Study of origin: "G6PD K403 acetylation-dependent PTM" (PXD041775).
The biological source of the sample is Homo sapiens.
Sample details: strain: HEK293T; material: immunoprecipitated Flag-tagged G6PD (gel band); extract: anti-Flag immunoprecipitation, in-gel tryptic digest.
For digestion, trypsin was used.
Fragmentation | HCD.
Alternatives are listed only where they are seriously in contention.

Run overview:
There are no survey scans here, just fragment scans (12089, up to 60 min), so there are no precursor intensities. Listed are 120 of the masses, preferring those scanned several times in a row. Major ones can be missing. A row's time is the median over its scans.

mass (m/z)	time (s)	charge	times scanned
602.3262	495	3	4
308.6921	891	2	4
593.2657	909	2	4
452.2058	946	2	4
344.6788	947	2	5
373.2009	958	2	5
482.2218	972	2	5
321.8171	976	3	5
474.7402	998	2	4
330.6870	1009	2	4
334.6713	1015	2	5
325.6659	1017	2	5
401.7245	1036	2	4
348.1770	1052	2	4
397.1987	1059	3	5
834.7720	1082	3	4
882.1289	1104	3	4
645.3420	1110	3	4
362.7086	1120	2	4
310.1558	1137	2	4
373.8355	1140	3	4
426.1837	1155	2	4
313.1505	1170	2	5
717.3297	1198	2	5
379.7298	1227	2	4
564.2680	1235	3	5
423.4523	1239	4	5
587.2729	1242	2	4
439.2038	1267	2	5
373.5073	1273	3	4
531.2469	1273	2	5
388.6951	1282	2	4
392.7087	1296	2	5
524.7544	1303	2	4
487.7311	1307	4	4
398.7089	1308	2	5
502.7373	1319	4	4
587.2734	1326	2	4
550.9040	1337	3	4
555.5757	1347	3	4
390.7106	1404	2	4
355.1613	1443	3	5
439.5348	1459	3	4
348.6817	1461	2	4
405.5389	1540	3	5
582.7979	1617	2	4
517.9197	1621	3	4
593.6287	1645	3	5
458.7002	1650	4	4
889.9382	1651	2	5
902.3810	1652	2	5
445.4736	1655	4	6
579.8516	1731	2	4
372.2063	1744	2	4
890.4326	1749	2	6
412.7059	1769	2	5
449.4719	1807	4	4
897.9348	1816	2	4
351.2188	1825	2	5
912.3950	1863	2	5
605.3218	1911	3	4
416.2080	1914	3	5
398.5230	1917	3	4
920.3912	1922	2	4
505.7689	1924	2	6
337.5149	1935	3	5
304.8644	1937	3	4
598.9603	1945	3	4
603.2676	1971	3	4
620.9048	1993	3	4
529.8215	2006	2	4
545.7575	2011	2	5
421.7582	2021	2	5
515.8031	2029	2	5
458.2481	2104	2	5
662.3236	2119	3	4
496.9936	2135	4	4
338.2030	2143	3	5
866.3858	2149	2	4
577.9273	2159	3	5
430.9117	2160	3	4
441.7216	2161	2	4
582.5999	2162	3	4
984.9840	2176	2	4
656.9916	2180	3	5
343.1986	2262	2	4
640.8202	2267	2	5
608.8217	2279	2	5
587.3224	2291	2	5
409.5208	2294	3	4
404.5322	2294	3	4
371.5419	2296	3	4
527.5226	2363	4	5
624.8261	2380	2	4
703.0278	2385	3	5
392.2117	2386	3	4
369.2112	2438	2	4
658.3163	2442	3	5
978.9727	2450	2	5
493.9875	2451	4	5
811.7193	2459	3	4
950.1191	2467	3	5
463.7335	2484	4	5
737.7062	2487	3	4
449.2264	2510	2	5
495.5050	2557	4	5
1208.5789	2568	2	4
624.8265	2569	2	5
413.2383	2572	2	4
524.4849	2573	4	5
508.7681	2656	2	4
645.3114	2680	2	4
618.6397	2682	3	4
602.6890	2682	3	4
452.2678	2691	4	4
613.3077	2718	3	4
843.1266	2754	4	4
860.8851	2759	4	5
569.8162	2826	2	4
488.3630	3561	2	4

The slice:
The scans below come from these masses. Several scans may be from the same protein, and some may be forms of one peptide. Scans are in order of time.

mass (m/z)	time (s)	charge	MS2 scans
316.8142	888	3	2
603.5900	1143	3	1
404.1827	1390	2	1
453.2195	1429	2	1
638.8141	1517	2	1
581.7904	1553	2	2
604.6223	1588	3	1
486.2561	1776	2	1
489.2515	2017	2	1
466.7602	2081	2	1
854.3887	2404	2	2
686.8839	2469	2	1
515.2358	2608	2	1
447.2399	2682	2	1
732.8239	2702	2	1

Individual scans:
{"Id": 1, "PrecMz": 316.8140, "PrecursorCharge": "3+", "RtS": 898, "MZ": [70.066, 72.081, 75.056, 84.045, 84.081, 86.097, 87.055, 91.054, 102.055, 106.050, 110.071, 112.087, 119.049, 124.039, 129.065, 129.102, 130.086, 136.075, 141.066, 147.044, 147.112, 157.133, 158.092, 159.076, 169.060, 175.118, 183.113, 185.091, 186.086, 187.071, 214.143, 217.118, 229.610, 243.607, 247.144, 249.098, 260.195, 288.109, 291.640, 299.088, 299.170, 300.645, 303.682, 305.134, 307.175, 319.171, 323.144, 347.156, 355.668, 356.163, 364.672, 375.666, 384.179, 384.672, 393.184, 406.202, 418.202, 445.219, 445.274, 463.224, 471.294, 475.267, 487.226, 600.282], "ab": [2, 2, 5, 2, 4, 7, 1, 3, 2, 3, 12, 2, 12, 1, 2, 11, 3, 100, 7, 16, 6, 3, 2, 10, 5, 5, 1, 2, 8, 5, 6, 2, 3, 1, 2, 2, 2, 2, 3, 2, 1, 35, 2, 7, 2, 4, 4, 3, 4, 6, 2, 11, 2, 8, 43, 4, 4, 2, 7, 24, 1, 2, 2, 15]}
Peak labels:
y(1) +R: 175.12
y(3) +GS: 319.17
y(4) +S: 406.20
y(5) +G: 463.22
y(6) +H: 600.28
y(6)^2: 300.65
y(7)^2 +Q: 364.67
y(8)^2 +G: 393.18
b(4)^2: 243.61
y(1)-NH3: 158.09
y(6)-H2O^2: 291.64
y(7)-H2O^2: 355.67
y(7)-NH3^2: 356.16
y(8)-H2O^2: 384.18
y(8)-NH3^2: 384.67
internal-GQ: 186.09
internal-GQH: 323.14
imm. Q-NH3: 84.05
imm. H: 110.07
imm. R-NH3: 112.09
imm. Y: 136.08
Peptide matches:
1. YGQHGSGSR: 99%

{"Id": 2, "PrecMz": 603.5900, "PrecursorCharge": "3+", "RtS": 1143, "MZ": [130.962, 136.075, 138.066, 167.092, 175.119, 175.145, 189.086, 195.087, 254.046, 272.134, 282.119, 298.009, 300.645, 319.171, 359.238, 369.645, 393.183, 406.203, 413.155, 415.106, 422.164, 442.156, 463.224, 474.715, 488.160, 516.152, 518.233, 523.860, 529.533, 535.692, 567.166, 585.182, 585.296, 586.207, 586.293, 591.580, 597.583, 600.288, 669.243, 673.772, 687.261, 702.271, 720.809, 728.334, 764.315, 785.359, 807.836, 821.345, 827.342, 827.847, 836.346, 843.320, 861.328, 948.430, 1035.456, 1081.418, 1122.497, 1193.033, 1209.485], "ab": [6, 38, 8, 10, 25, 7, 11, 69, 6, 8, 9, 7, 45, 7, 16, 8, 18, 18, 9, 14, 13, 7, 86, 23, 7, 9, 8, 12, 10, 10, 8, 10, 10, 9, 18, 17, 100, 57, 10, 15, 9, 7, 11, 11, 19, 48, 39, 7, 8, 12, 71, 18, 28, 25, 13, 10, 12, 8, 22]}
Against scan 1, the neutral mass is about 860.33 Da heavier. Recurring here: scan 1's y(1), y(3), y(4), y(5), y(6), y(6)^2 and y(8)^2. Shifted by that mass, divided by the ion's charge: scan 1's b(4)^2 to 673.77 (b(14)^2 here).
Peak labels:
y(1) +R: 175.12
y(3) +GS: 319.17
y(4) +S: 406.20
y(5) +G: 463.22
y(6) +H: 600.29
y(6)^2: 300.65
y(7) +Q: 728.33
y(8) +G: 785.36
y(8)^2: 393.18
y(9) +Y: 948.43
y(9)^2: 474.72
y(10) +S: 1035.46
y(10)^2: 518.23
y(11) +S: 1122.50
y(15)^2: 720.81
y(16)^2 +S: 764.32
y(17)^2 +S: 807.84
y(18)^2 +G: 836.35
b(2) +HG: 195.09
b(3) +S: 282.12
b(8): 687.26
b(10) +SS: 861.33
b(12) +YG: 1081.42
b(13) +Q: 1209.49
b(14)^2 +H: 673.77
b(15)^2 +G: 702.27
y(18)-H2O^2: 827.34
y(18)-NH3^2: 827.85
b(10)-H2O: 843.32
b(10)-H2O^2: 422.16
a(2): 167.09
parent-H2O^3: 597.58
imm. Y: 136.08
Peptide matches:
1. HGSSSGSSSSYGQHGSGSR: 99%

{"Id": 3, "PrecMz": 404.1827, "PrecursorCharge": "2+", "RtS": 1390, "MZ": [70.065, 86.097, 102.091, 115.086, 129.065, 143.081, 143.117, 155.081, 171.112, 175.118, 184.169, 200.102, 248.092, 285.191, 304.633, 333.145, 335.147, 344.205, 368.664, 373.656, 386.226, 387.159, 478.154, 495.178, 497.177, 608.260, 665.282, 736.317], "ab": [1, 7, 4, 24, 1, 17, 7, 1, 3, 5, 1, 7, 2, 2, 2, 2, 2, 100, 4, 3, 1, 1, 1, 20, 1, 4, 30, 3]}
Peak labels:
y(1) +R: 175.12
y(2) +C(cam): 335.15
y(3) +C(cam): 495.18
y(4) +L: 608.26
y(4)^2: 304.63
y(5) +G: 665.28
y(5)^2: 333.15
y(6) +A: 736.32
y(6)^2: 368.66
b(2) +AA: 143.08
b(3) +G: 200.10
y(3)-NH3: 478.15
a(2): 115.09
internal-AG: 129.07
internal-GL-CO: 143.12
internal-GL: 171.11
imm. L/I: 86.10
Peptide matches:
1. AAGLC(cam)C(cam)R: 99%

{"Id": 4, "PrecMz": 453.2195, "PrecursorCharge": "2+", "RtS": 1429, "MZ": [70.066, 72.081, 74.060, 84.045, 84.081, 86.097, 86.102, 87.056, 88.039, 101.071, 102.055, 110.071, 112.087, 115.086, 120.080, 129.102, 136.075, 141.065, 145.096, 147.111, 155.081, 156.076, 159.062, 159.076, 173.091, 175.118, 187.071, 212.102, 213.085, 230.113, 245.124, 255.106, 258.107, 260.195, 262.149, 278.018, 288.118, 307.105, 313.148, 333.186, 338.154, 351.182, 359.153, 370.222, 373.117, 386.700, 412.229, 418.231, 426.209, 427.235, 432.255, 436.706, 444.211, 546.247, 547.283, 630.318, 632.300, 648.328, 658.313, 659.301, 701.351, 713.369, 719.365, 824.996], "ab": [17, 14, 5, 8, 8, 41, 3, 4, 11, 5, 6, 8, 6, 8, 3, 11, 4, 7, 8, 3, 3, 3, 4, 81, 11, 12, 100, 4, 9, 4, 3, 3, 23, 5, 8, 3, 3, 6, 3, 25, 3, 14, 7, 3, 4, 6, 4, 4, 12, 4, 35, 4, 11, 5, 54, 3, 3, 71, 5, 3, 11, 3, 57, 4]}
Peak labels:
y(1) +R: 175.12
y(2) +S: 262.15
y(3) +A: 333.19
y(4) +V: 432.26
y(5) +D: 547.28
y(6) +T: 648.33
y(7) +A: 719.37
b(2) +DA: 187.07
b(3) +A: 258.11
b(4) +T: 359.15
y(2)-NH3: 245.12
y(6)-H2O: 630.32
y(7)-H2O: 701.35
y(7)-H2O^2: 351.18
y(8)-H2O^2: 386.70
a(1): 88.04
a(2): 159.08
a(3): 230.11
parent-H2O^2: 444.21
internal-AT-CO: 145.10
internal-AT-H2O: 155.08
internal-AT: 173.09
internal-ATD: 288.12
imm. V: 72.08
imm. T: 74.06
imm. R-NH3: 112.09
Peptide matches:
1. DAATDVASR: 99%

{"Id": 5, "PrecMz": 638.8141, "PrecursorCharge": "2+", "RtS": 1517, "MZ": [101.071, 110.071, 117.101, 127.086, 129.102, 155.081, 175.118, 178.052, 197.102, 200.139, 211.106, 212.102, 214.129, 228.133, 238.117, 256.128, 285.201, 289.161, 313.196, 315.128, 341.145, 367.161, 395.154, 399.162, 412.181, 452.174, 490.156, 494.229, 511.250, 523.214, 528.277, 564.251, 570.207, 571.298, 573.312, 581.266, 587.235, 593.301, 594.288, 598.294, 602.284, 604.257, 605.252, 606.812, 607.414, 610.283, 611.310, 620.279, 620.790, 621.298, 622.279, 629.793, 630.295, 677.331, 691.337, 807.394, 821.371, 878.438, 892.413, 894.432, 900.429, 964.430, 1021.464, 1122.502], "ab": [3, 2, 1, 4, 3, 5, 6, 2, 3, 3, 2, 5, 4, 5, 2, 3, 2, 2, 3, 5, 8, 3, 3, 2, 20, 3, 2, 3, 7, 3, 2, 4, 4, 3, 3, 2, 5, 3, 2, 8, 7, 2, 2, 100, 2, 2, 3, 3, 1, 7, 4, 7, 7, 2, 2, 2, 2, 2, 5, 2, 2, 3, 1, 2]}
Peak labels:
y(1) +R: 175.12
y(2) +N: 289.16
y(8): 964.43
b(2) +GR: 214.13
b(3) +V: 313.20
b(5) +PY: 573.31
y(8)-CH4SO: 900.43
b(2)-NH3: 197.10
a(3): 285.20
parent-CH4SO^2: 606.81
parent-NH3^2: 630.30
Peptide matches:
1. GRVPYPGM(ox)NNR: 20%
2. GRVPYP(ox)GMNNR: 20%

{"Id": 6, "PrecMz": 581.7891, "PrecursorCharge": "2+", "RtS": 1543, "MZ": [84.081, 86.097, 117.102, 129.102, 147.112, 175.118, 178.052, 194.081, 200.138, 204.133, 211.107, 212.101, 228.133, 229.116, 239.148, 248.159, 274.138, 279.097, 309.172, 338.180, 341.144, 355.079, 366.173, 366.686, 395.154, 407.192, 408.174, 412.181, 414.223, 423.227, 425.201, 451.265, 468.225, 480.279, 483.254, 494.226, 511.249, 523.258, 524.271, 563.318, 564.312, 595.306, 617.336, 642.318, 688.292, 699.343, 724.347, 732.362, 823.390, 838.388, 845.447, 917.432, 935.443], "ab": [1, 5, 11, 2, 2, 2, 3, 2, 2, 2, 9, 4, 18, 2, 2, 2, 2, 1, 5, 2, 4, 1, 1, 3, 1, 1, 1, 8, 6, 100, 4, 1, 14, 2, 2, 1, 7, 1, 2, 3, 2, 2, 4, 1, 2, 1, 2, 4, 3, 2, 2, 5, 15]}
Peak labels: none made
Peptide matches: unidentified

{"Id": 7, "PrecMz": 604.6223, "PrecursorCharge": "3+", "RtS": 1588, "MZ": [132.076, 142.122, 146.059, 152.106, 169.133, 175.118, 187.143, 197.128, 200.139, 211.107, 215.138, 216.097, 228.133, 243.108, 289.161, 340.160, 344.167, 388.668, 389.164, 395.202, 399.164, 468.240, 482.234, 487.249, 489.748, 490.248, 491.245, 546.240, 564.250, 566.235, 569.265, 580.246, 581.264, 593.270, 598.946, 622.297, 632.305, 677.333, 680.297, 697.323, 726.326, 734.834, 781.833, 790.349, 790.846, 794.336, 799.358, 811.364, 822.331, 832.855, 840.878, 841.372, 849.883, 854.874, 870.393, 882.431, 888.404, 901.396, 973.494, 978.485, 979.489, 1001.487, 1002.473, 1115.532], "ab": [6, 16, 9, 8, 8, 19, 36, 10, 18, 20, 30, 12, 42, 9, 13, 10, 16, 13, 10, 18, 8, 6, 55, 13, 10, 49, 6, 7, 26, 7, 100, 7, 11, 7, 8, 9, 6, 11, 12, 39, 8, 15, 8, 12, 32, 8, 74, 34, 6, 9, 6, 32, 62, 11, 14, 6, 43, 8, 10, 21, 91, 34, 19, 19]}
Peak labels:
y(1) +R: 175.12
y(3) +GY: 395.20
y(4) +S: 482.23
y(5) +S: 569.27
y(6) +Q: 697.32
y(7) +N: 811.36
y(13)^2: 734.83
y(14)^2 +E: 799.36
y(15)^2 +T: 849.88
b(2) +LT: 215.14
b(8): 888.40
b(9) +L: 1001.49
b(10) +N: 1115.53
b(11)^2 +Q: 622.30
y(6)-NH3: 680.30
y(6)-H2O^2: 340.16
y(7)-NH3: 794.34
y(13)-NH3^2: 726.33
y(14)-H2O^2: 790.35
y(14)-NH3^2: 790.85
y(15)-H2O^2: 840.88
y(15)-NH3^2: 841.37
b(2)-H2O: 197.13
b(8)-H2O: 870.39
a(2): 187.14
a(9): 973.49
parent-NH3^3: 598.95
internal-LN-CO: 200.14
internal-QS: 216.10
internal-LN: 228.13
internal-NQ: 243.11
Peptide matches:
1. LTEERDGSLNQSSGYR: 99%

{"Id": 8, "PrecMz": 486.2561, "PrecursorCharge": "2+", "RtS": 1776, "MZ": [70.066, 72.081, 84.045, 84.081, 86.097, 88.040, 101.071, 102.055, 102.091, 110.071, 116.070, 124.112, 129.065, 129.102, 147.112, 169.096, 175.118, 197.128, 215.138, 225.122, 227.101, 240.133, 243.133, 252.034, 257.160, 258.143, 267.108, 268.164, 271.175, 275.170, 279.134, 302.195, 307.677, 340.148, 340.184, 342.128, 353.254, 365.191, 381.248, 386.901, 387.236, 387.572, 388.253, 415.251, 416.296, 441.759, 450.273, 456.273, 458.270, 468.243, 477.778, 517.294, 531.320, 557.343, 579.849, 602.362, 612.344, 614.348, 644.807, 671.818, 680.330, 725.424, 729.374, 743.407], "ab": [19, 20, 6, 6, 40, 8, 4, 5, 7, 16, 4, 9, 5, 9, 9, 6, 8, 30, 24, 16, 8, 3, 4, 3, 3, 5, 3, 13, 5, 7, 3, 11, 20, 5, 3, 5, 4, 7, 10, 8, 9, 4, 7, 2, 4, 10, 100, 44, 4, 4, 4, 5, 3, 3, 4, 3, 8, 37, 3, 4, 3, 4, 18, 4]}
Peak labels:
y(1) +K: 147.11
y(2) +Q: 275.17
y(3) +I: 388.25
y(4) +E: 517.29
y(5) +P: 614.35
y(5)^2: 307.68
y(6) +D: 729.37
y(6)^2: 365.19
b(2) +EI: 243.13
y(1)-H2O: 129.10
y(2)-H2O: 257.16
y(2)-NH3: 258.14
b(2)-H2O: 225.12
b(3)-H2O: 340.15
a(1): 102.06
a(2): 215.14
internal-PEI: 340.18
internal-DPE: 342.13
internal-PEIQ: 468.24
imm. P: 70.07
imm. E-H2O: 84.05
imm. K-NH3: 84.08
imm. L/I: 86.10
imm. D: 88.04
imm. Q: 101.07
Peptide matches:
1. EIDPEIQK: 85%
2. ELDPEIQK: 10%

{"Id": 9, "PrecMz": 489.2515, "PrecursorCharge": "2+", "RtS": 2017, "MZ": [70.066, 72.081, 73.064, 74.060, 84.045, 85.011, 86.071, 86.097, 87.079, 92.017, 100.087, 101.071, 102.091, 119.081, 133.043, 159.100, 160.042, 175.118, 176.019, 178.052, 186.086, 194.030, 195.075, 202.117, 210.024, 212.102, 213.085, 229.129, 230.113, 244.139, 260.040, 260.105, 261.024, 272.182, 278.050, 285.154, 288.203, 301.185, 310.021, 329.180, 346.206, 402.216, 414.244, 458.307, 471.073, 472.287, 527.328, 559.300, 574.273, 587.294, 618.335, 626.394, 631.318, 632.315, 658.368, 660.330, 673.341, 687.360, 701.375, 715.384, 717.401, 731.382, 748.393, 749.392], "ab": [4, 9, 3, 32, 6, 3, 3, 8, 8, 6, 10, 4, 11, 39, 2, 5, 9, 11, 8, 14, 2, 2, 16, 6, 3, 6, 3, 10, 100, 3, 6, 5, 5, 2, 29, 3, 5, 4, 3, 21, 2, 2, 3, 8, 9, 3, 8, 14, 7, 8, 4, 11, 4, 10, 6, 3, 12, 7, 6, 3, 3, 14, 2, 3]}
Peak labels:
y(1) +R: 175.12
y(2) +L: 288.20
y(4) +GI: 458.31
b(2) +QM: 260.11
a(1): 101.07
imm. Q-NH3: 84.05
imm. L/I: 86.10
Peptide matches:
1. QMGSDGILR picked at isotope +1: 40%

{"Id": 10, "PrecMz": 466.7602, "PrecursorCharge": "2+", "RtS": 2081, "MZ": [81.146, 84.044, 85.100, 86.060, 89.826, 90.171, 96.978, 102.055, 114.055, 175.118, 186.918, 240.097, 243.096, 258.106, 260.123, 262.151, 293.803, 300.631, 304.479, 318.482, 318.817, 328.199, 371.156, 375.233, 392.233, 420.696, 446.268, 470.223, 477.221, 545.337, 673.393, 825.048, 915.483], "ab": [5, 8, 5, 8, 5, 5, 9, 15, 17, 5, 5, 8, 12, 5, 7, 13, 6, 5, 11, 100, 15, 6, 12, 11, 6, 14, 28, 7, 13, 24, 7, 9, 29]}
Peak labels: none made
Peptide matches: no reliable match

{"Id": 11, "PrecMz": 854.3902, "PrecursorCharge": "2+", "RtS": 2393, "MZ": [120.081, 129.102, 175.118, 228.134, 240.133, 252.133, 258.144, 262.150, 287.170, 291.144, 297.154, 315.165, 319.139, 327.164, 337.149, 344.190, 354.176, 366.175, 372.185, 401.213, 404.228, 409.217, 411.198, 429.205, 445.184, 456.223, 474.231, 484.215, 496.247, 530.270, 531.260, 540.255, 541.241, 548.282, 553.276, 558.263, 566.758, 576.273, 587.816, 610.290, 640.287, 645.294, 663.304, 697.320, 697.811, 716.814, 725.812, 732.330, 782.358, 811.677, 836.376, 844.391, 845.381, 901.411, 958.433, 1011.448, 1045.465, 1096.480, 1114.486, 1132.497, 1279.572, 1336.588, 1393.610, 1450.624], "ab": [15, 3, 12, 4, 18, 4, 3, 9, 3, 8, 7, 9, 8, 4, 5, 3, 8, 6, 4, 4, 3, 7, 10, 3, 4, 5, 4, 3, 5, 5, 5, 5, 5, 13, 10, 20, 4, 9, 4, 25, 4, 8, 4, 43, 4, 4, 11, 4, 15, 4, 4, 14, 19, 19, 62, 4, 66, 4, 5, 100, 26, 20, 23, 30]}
Peak labels:
y(1) +R: 175.12
y(2) +S: 262.15
y(3) +F: 409.22
y(4) +S: 496.25
y(5) +G: 553.28
y(6) +G: 610.29
y(7) +S: 697.32
y(8) +F: 844.39
y(9) +G: 901.41
y(10) +G: 958.43
y(11) +S: 1045.47
y(12) +S: 1132.50
y(12)^2: 566.76
y(13) +F: 1279.57
y(13)^2: 640.29
y(14) +G: 1336.59
y(15) +G: 1393.61
y(16) +G: 1450.62
y(16)^2: 725.81
y(17)^2 +L: 782.36
b(3) +GSL: 258.14
b(4) +G: 315.17
b(5) +G: 372.19
b(6) +G: 429.21
b(7) +F: 576.27
b(8) +S: 663.30
b(12): 1011.45
y(12)-H2O: 1114.49
y(16)-H2O^2: 716.81
b(3)-H2O: 240.13
b(4)-H2O: 297.15
b(5)-H2O: 354.18
b(6)-H2O: 411.20
b(7)-H2O: 558.26
b(8)-H2O: 645.29
b(9)-H2O: 732.33
a(4): 287.17
a(5): 344.19
a(6): 401.21
a(7): 548.28
parent-H2O^2: 845.38
internal-LGG: 228.13
internal-GGGF: 319.14
imm. F: 120.08
Peptide matches:
1. GSLGGGFSSGGFSGGSFSR: 99%

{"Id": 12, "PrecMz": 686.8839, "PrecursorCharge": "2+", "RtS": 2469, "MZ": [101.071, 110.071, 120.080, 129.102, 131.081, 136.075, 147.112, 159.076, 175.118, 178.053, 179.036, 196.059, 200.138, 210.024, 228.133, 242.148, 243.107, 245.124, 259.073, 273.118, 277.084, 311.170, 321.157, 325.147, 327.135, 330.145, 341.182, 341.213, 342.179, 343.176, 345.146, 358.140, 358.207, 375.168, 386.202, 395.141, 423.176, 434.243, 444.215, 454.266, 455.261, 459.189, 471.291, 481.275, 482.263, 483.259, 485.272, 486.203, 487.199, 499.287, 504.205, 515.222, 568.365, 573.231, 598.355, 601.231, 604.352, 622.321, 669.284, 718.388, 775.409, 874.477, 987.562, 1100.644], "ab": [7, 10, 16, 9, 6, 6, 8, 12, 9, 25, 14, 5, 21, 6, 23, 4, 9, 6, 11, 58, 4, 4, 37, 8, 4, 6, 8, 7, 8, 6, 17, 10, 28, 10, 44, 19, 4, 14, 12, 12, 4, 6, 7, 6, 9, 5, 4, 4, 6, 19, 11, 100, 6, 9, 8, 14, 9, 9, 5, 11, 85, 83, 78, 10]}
Peak labels:
y(1) +K: 147.11
y(2) +C(pam): 321.16
y(3) +I: 434.24
y(5) +GL: 604.35
y(6) +N: 718.39
y(7) +G: 775.41
y(8) +V: 874.48
y(9) +L: 987.56
y(10) +I: 1100.64
b(2) +SA: 159.08
b(3) +N: 273.12
b(4) +I: 386.20
b(5) +L: 499.29
b(6) +V: 598.36
y(1)-H2O: 129.10
b(5)-H2O: 481.28
b(5)-NH3: 482.26
a(2): 131.08
a(3): 245.12
a(4): 358.21
a(5): 471.29
internal-NI-CO: 200.14
internal-NI: 228.13
internal-GNGL: 342.18
Peptide matches:
1. SANILVGNGLIC(pam)K: 90%

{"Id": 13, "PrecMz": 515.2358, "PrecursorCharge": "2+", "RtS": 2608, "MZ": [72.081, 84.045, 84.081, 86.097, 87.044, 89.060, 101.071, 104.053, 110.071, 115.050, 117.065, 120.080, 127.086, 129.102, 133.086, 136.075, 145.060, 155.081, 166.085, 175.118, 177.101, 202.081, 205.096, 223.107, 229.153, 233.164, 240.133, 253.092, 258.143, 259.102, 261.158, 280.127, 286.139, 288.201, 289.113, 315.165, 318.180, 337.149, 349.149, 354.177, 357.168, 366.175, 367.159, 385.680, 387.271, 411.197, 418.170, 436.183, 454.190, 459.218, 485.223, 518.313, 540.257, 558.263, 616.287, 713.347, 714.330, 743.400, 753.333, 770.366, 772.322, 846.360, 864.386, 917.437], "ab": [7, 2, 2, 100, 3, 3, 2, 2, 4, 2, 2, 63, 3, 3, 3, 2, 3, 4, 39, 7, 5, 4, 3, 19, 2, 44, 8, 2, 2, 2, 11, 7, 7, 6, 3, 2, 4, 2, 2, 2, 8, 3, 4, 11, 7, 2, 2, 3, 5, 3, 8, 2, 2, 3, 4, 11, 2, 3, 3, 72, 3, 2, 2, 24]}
Against scan 11, this peptide measures about 678.31 Da lighter. Shared peaks include that scan's b(3) and b(4). Moved by the same mass: that scan's y(8) to 166.09 (y(1) here), y(9) to 223.11 (y(2) here), y(10) to 280.13 (y(3) here), y(11) to 367.16 (y(4) here), y(12) to 454.19 (y(5) here).
Peak labels:
y(1) +F: 166.09
y(2) +G: 223.11
y(3) +G: 280.13
y(4) +S: 367.16
y(5) +S: 454.19
y(9): 772.32
b(2) +GS: 145.06
b(3) +L: 258.14
b(4) +G: 315.17
b(11): 864.39
y(2)-H2O: 205.10
y(4)-H2O: 349.15
y(5)-H2O: 436.18
b(3)-H2O: 240.13
b(5)-H2O: 354.18
b(6)-H2O: 411.20
b(7)-H2O: 558.26
a(2): 117.07
internal-GG: 115.05
internal-SGG: 202.08
internal-SSGG: 289.11
imm. L/I: 86.10
imm. F: 120.08
Peptide matches:
1. GSLGGGFSSGGF: 99%

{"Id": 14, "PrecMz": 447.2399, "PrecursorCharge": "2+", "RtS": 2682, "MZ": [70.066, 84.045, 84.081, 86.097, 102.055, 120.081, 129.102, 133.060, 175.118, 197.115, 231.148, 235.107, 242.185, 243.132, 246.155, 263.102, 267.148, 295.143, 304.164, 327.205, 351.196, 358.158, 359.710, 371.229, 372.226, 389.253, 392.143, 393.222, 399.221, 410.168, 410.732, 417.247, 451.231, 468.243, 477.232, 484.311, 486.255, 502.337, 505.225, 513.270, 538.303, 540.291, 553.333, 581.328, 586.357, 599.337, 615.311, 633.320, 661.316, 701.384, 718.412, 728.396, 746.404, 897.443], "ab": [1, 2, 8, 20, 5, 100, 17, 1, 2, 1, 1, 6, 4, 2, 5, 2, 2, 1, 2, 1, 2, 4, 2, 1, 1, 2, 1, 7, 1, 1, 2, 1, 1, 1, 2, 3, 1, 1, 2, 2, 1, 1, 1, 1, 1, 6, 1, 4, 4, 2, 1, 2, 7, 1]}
Peak labels:
y(3) +KNK: 389.25
b(3) +EDL: 358.16
b(4) +F: 505.23
b(5) +K: 633.32
y(1)-H2O: 129.10
y(3)-NH3: 372.23
b(5)-H2O: 615.31
a(1): 102.06
a(4): 477.23
imm. E-H2O: 84.05
imm. K-NH3: 84.08
imm. L/I: 86.10
imm. F: 120.08
Peptide matches:
1. EDLFKNK: 55%

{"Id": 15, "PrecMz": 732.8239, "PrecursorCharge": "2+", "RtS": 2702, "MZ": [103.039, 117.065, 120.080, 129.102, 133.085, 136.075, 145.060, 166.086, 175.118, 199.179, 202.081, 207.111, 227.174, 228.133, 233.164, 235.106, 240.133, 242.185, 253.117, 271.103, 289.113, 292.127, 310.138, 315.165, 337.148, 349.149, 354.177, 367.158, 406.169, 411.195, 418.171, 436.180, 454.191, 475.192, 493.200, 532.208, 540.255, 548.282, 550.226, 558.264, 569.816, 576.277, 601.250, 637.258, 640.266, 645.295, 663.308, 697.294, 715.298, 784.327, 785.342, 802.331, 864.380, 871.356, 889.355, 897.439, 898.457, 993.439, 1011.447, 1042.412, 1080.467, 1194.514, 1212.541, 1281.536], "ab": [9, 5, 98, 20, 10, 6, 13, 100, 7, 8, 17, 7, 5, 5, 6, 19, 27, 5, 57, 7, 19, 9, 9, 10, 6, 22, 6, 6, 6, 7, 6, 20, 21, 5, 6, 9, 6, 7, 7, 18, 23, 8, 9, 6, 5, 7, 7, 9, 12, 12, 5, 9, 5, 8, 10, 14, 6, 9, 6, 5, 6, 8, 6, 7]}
Relative to scan 11, the neutral mass is about 243.13 Da lighter. Shared peaks include that scan's b(4), b(7), b(8) and b(12). Moved by the same mass: that scan's y(3) to 166.09 (y(1) here), y(4) to 253.12 (y(2) here), y(5) to 310.14 (y(3) here), y(6) to 367.16 (y(4) here), y(7) to 454.19 (y(5) here).
Peak labels:
y(1) +F: 166.09
y(2) +S: 253.12
y(3) +G: 310.14
y(4) +G: 367.16
y(5) +S: 454.19
y(6) +F: 601.25
y(8) +GG: 715.30
y(9) +S: 802.33
y(10) +S: 889.36
b(2) +GS: 145.06
b(4) +LG: 315.17
b(7) +GGF: 576.28
b(8) +S: 663.31
b(11) +SGG: 864.38
b(12) +F: 1011.45
y(2)-H2O: 235.11
y(3)-H2O: 292.13
y(4)-H2O: 349.15
y(5)-H2O: 436.18
y(7)-H2O: 640.27
y(8)-H2O: 697.29
y(9)-H2O: 784.33
y(10)-H2O: 871.36
b(3)-H2O: 240.13
b(5)-H2O: 354.18
b(6)-H2O: 411.20
b(7)-H2O: 558.26
b(8)-H2O: 645.30
b(12)-H2O: 993.44
b(13)-H2O: 1080.47
b(15)-H2O: 1194.51
b(16)-H2O: 1281.54
a(2): 117.07
a(7): 548.28
internal-SGG: 202.08
internal-LGG: 228.13
internal-SSGG: 289.11
imm. F: 120.08
Peptide matches:
1. GSLGGGFSSGGFSGGSF: 99%

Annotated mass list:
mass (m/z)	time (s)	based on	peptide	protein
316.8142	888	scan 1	YGQHGSGSR	HRNR, a contaminant
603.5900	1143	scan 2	HGSSSGSSSSYGQHGSGSR	HRNR, a contaminant
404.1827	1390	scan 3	AAGLC(cam)C(cam)R	FYN
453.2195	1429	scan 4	DAATDVASR	TGM3
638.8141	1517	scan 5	GRVPYPGM(ox)NNR (only a guess)	FYN, if the peptide is right
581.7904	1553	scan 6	unknown	-
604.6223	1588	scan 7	LTEERDGSLNQSSGYR	FYN
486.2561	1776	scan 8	EIDPEIQK	KRT1 (or a close relative), a contaminant
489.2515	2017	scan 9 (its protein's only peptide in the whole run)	QMGSDGILR picked at isotope +1 (only a guess)	ASXL3, if the peptide is right (rests on one peptide)
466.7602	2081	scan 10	unknown	-
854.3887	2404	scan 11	GSLGGGFSSGGFSGGSFSR	KRT10 (or a close relative), a contaminant
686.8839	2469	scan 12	SANILVGNGLIC(pam)K	FYN
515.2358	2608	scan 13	GSLGGGFSSGGF	KRT10 (or a close relative), a contaminant
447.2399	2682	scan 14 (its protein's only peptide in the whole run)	EDLFKNK (uncertain)	NOD1, if the peptide is right (rests on one peptide)
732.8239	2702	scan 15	GSLGGGFSSGGFSGGSF	KRT10 (or a close relative), a contaminant

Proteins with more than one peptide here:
- Scans 1 and 2: 2 peptides of Hornerin (HRNR, Q86YZ3), a common contaminant. These scans cover residues 283-291 and 973-991 of its 2850 residues.
- Scans 3, 7 and 12: 3 peptides of Tyrosine-protein kinase Fyn (FYN, P06241). These scans cover residues 14-29, 235-241 and 393-405 of its 537 residues. Scan 5 may belong here too.
- Scans 11, 13 and 15: 3 peptides of Keratin, type I cytoskeletal 10 (KRT10, P13645), a common contaminant. These scans cover residues 41-59 of its 584 residues.